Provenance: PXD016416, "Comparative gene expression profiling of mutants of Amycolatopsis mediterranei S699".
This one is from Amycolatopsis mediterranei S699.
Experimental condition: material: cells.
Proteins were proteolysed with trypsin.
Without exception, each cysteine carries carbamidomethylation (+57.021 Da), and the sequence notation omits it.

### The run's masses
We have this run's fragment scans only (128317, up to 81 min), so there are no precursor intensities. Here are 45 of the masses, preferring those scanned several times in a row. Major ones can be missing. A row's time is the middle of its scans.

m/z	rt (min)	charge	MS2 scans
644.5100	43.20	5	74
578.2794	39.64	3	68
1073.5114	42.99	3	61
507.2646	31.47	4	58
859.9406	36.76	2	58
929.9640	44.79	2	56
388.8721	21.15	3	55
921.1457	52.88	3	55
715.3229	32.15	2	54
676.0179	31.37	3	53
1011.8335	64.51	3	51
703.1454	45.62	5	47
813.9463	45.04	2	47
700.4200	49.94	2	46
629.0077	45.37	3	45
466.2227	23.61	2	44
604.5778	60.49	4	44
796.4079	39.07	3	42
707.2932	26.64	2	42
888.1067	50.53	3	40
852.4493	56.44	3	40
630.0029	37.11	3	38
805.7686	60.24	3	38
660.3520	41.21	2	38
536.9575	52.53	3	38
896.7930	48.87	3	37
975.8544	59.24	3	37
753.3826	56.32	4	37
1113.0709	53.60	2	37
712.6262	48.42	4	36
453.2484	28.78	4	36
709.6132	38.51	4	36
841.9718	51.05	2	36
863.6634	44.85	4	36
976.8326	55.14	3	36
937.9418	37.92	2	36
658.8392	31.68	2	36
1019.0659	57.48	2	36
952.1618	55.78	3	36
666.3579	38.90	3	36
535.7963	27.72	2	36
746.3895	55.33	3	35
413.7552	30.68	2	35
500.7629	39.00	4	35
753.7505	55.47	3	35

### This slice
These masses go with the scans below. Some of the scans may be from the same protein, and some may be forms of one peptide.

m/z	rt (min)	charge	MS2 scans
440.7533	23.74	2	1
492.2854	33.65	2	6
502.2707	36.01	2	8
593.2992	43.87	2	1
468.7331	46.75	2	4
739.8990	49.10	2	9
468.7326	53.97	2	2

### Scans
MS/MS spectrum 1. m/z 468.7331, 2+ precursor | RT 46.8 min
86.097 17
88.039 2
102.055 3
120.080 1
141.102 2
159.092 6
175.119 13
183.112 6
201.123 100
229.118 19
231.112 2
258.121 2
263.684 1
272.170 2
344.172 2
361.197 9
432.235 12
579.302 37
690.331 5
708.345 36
Annotation:
- y_1 +R, 175.119
- y_2 +W, 361.197
- y_3 +A, 432.235
- y_4 +F, 579.302
- y_5 +E, 708.345
- b_2 +DL, 229.118
- y_2-NH3, 344.172
- y_5-H2O, 690.331
- a_1, 88.039
- a_2, 201.123
- internal AW, 258.121
- immonium L/I, 86.097
- immonium E, 102.055
- immonium F, 120.080
- immonium W, 159.092
Possible identities:
1) DLEFAWR [very strong, 99%]
Protein: Bifunctional purine biosynthesis protein PurH (purH, A0A9R0NRI4)

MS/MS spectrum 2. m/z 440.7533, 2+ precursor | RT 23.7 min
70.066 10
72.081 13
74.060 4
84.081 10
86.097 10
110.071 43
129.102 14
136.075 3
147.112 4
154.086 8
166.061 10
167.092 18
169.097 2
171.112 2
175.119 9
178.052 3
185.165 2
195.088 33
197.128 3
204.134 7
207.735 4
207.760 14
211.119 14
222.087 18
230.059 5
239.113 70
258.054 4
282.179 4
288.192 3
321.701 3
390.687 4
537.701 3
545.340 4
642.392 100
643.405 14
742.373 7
Annotation:
- y_1 +R, 175.119
- y_5, 545.340
- y_6 +P, 642.392
- y_6++, 321.701
- b_2 +TH, 239.113
- a_1, 74.060
- a_2, 211.119
- internal PA, 169.097
- internal PAL, 282.179
- immonium P, 70.066
- immonium V, 72.081
- immonium L/I, 86.097
- immonium H, 110.071
Possible identities:
1) THPALVSR [weak, 40%]
Protein: Peptidase M20 domain-containing protein 2 (RAM_21915, A0A9R0NYA3), if the peptide is right

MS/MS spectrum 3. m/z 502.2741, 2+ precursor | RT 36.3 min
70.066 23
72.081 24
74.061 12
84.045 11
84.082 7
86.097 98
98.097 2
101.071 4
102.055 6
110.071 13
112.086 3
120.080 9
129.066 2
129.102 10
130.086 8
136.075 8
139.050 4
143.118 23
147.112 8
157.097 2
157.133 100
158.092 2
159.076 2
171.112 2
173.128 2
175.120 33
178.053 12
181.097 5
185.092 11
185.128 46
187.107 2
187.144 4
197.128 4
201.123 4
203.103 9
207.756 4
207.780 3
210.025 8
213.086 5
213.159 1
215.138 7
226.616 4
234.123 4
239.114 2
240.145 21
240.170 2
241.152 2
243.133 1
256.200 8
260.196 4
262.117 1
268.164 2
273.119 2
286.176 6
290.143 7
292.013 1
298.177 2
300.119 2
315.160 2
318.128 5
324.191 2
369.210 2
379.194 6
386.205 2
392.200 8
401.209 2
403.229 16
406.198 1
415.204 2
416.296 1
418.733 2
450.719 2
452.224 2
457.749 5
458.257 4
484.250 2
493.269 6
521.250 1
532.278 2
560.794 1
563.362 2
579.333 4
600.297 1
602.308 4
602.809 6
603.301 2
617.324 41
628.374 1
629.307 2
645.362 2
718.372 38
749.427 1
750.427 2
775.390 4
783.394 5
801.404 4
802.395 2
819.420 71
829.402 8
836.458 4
Annotation:
- y_1 +R, 175.120
- y_2 +D, 290.143
- y_3 +L, 403.229
- y_5 +DV, 617.324
- y_6 +T, 718.372
- y_7 +T, 819.420
- b_2 +AL, 185.128
- b_3 +T, 286.176
- y_1-NH3, 158.092
- y_2-NH3, 273.119
- y_3-NH3, 386.205
- y_5-NH3, 600.297
- y_7-H2O, 801.404
- y_7-NH3, 802.395
- y_7-H2O++, 401.209
- y_8-H2O++, 457.749
- b_3-H2O, 268.164
- b_4-H2O, 369.210
- a_2, 157.133
- precursor-H2O++, 493.269
- internal TT-H2O, 185.092
- internal LT-CO, 187.144
- internal LT-H2O, 197.128
- internal TT, 203.103
- internal VL, 213.159
- internal LT, 215.138
- internal TTD-H2O, 300.119
- internal TTD, 318.128
- immonium V, 72.081
- immonium T, 74.061
- immonium L/I, 86.097
- immonium R-NH3, 112.086
Possible identities:
1) ALTTDVLDR [very strong, 99%]
Protein: Peptidase M20 domain-containing protein 2 (RAM_21915, A0A9R0NYA3)

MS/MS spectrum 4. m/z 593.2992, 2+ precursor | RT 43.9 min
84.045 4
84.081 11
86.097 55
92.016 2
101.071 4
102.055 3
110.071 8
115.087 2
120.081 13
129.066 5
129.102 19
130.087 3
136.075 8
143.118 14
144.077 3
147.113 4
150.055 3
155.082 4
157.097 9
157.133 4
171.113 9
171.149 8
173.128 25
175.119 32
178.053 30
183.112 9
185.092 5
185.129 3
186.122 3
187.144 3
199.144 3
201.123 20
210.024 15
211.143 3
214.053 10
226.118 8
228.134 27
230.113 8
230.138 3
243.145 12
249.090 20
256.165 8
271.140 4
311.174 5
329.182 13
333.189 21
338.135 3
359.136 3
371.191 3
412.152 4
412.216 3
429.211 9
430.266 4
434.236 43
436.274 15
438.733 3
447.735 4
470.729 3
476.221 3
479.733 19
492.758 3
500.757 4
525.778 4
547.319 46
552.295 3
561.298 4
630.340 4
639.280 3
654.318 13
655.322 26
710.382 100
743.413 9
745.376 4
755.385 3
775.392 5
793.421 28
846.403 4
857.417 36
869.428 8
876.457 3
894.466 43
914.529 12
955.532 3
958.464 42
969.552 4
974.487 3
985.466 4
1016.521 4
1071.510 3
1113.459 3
Annotation:
- y_1 +R, 175.119
- y_3 +GT, 333.189
- y_4 +T, 434.236
- y_5 +L, 547.319
- y_6 +Y, 710.382
- y_7 +M(ox), 857.417
- y_7++, 429.211
- y_8 +T, 958.464
- y_8++, 479.733
- b_2 +AG, 129.066
- b_3 +V, 228.134
- b_4 +T, 329.182
- b_5 +M(ox), 476.221
- b_6 +Y, 639.280
- y_7-CH4SO, 793.421
- y_8-CH4SO, 894.466
- y_8-CH4SO++, 447.735
- y_8-H2O++, 470.729
- b_4-H2O, 311.174
- b_5-CH4SO, 412.216
- a_2, 101.071
- precursor-CH4SO++, 561.298
- internal GV-CO, 129.102
- internal GV, 157.097
- internal VT-CO, 173.128
- internal VT-H2O, 183.112
- internal VT, 201.123
- internal TM(ox), 249.090
- internal TM(ox)Y, 412.152
- immonium L/I, 86.097
- immonium Y, 136.075
Possible identities:
1) AGVTM(ox)YLTGTR [very strong, 99%]
Protein: Bifunctional purine biosynthesis protein PurH (purH, A0A9R0NRI4)

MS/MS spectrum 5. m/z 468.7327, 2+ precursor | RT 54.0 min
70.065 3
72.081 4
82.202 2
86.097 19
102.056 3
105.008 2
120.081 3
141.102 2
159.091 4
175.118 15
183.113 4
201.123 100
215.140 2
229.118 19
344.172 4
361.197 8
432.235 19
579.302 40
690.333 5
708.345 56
The same precursor as scan 1, but 7 min later. Recurring here: scan 1's b_2, y_1, y_2, y_3, y_4 and y_5.
Annotation:
- y_1 +R, 175.118
- y_2 +W, 361.197
- y_3 +A, 432.235
- y_4 +F, 579.302
- y_5 +E, 708.345
- b_2 +DL, 229.118
- y_2-NH3, 344.172
- y_5-H2O, 690.333
- a_2, 201.123
- immonium L/I, 86.097
- immonium E, 102.056
- immonium F, 120.081
- immonium W, 159.091
Possible identities:
1) DLEFAWR [very strong, 99%]
Protein: Bifunctional purine biosynthesis protein PurH (purH, A0A9R0NRI4)

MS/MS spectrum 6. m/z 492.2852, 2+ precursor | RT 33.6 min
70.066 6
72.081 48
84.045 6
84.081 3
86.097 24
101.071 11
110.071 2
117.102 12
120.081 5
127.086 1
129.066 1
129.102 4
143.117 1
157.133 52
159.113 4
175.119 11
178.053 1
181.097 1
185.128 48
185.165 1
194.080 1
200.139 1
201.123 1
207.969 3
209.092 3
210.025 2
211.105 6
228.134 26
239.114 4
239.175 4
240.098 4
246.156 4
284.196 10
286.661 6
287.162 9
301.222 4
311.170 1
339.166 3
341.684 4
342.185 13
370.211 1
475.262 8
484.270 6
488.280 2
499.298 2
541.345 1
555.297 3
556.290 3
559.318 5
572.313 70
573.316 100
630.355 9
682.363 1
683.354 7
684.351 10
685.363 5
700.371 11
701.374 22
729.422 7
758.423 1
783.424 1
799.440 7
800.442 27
Annotation:
- y_1 +R, 175.119
- y_5, 475.262
- y_6 +P, 572.313
- y_6++, 286.661
- y_7 +Q, 700.371
- y_8 +V, 799.440
- b_2 +AI, 185.128
- b_3 +V, 284.196
- y_7-H2O, 682.363
- y_7-H2O++, 341.684
- a_2, 157.133
- internal VQ-CO, 200.139
- internal VQ, 228.134
- immonium P, 70.066
- immonium V, 72.081
- immonium Q-NH3, 84.045
- immonium L/I, 86.097
- immonium Q, 101.071
Possible identities:
1) AIVQPGGSVR [very strong, 99%]
Protein: Bifunctional purine biosynthesis protein PurH (purH, A0A9R0NRI4)

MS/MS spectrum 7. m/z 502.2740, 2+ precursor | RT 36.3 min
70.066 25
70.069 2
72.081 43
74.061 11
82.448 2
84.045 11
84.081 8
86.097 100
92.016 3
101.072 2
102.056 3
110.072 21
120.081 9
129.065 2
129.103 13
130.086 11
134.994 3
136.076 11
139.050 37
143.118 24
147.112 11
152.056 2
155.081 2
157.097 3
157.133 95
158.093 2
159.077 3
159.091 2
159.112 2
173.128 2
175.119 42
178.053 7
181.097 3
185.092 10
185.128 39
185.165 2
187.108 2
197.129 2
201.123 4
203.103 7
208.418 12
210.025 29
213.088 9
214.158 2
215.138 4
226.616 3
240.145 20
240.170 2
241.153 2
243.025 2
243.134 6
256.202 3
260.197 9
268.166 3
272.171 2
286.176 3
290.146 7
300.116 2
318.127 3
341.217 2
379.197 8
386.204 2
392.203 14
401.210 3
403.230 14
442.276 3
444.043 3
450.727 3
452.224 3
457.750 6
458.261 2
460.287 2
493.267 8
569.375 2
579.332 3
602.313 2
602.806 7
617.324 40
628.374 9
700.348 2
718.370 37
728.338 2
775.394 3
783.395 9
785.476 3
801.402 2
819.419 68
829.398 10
The same precursor as scan 3 and at about the same time. Recurring here: scan 3's b_2, b_3, y_1, y_2, y_3, y_5, y_6 and y_7.
Annotation:
- y_1 +R, 175.119
- y_2 +D, 290.146
- y_3 +L, 403.230
- y_5 +DV, 617.324
- y_6 +T, 718.370
- y_7 +T, 819.419
- b_2 +AL, 185.128
- b_3 +T, 286.176
- y_1-NH3, 158.093
- y_3-NH3, 386.204
- y_7-H2O, 801.402
- y_7-H2O++, 401.210
- y_8-H2O++, 457.750
- b_3-H2O, 268.166
- a_2, 157.133
- precursor-H2O++, 493.267
- internal TT-H2O, 185.092
- internal LT-H2O, 197.129
- internal TT, 203.103
- internal LT, 215.138
- internal TTD-H2O, 300.116
- internal TTD, 318.127
- immonium V, 72.081
- immonium T, 74.061
- immonium L/I, 86.097
Possible identities:
1) ALTTDVLDR [very strong, 99%]
Protein: Peptidase M20 domain-containing protein 2 (RAM_21915, A0A9R0NYA3)

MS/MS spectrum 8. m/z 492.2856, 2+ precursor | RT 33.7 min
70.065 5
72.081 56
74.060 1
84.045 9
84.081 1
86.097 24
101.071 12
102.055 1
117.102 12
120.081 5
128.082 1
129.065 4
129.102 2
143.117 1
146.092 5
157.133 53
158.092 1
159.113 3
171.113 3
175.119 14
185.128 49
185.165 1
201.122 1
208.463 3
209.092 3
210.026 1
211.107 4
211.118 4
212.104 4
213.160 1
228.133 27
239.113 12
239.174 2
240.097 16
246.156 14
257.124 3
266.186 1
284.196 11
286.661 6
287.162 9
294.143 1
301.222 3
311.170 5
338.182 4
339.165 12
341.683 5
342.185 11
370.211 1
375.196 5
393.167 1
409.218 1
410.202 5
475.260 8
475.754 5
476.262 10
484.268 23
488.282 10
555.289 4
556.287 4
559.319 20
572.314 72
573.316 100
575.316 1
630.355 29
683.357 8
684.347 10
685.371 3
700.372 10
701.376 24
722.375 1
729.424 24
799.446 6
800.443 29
The same precursor as scan 6 and at about the same time. The peaks in common include that scan's b_2, b_3, y_1, y_5, y_6, y_6++, y_7 and y_8.
Annotation:
- y_1 +R, 175.119
- y_5, 475.260
- y_6 +P, 572.314
- y_6++, 286.661
- y_7 +Q, 700.372
- y_8 +V, 799.446
- b_2 +AI, 185.128
- b_3 +V, 284.196
- y_1-NH3, 158.092
- y_6-NH3, 555.289
- y_7-H2O++, 341.683
- b_3-H2O, 266.186
- a_2, 157.133
- internal PGG, 212.104
- immonium P, 70.065
- immonium V, 72.081
- immonium Q-NH3, 84.045
- immonium L/I, 86.097
- immonium Q, 101.071
Possible identities:
1) AIVQPGGSVR [very strong, 99%]
Protein: Bifunctional purine biosynthesis protein PurH (purH, A0A9R0NRI4)

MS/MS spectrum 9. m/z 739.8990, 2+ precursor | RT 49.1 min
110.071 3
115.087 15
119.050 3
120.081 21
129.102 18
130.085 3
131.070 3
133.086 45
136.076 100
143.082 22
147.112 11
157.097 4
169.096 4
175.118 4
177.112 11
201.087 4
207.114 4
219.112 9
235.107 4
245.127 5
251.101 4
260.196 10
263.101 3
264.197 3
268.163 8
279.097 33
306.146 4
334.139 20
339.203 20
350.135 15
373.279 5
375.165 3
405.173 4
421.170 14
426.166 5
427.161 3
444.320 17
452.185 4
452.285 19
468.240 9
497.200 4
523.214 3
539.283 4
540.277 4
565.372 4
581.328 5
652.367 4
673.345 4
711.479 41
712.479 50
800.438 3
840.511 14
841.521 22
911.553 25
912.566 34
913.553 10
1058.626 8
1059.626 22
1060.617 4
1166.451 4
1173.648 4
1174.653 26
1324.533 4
Annotation:
- y_1 +K, 147.112
- y_2 +I, 260.196
- y_3 +I, 373.279
- y_4 +A, 444.320
- y_7 +PAV, 711.479
- y_8 +E, 840.511
- y_9 +A, 911.553
- y_10 +F, 1058.626
- y_11 +D, 1173.648
- b_2 +AA, 143.082
- b_3 +Y, 306.146
- b_4 +D, 421.170
- y_1-H2O, 129.102
- y_1-NH3, 130.085
- a_2, 115.087
- internal PAV, 268.163
- internal DFA, 334.139
- internal PAVA, 339.203
- internal AYD, 350.135
- internal YDF, 426.166
- internal PAVAI, 452.285
- internal AYDF, 497.200
- internal PAVAII, 565.372
- immonium F, 120.081
- immonium Y, 136.076
Possible identities:
1) AAYDFAEPAVAIIK [very strong, 99%]
Protein: Bifunctional purine biosynthesis protein PurH (purH, A0A9R0NRI4)

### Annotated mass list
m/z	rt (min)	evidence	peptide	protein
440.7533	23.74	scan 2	THPALVSR (only a guess)	Peptidase M20 domain-containing protein 2 (A0A9R0NYA3), if the peptide is right
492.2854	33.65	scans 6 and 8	AIVQPGGSVR	purH
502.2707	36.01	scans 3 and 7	ALTTDVLDR	Peptidase M20 domain-containing protein 2 (A0A9R0NYA3)
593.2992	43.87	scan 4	AGVTM(ox)YLTGTR	purH
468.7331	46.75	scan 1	DLEFAWR	purH
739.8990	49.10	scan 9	AAYDFAEPAVAIIK	purH
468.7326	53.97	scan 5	DLEFAWR	purH

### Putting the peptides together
- Scans 1, 4, 5, 6, 8 and 9: 4 peptides of Bifunctional purine biosynthesis protein PurH (purH, A0A9R0NRI4). These scans cover residues 270-283, 412-418, 488-497 and 508-518 of its 522 residues.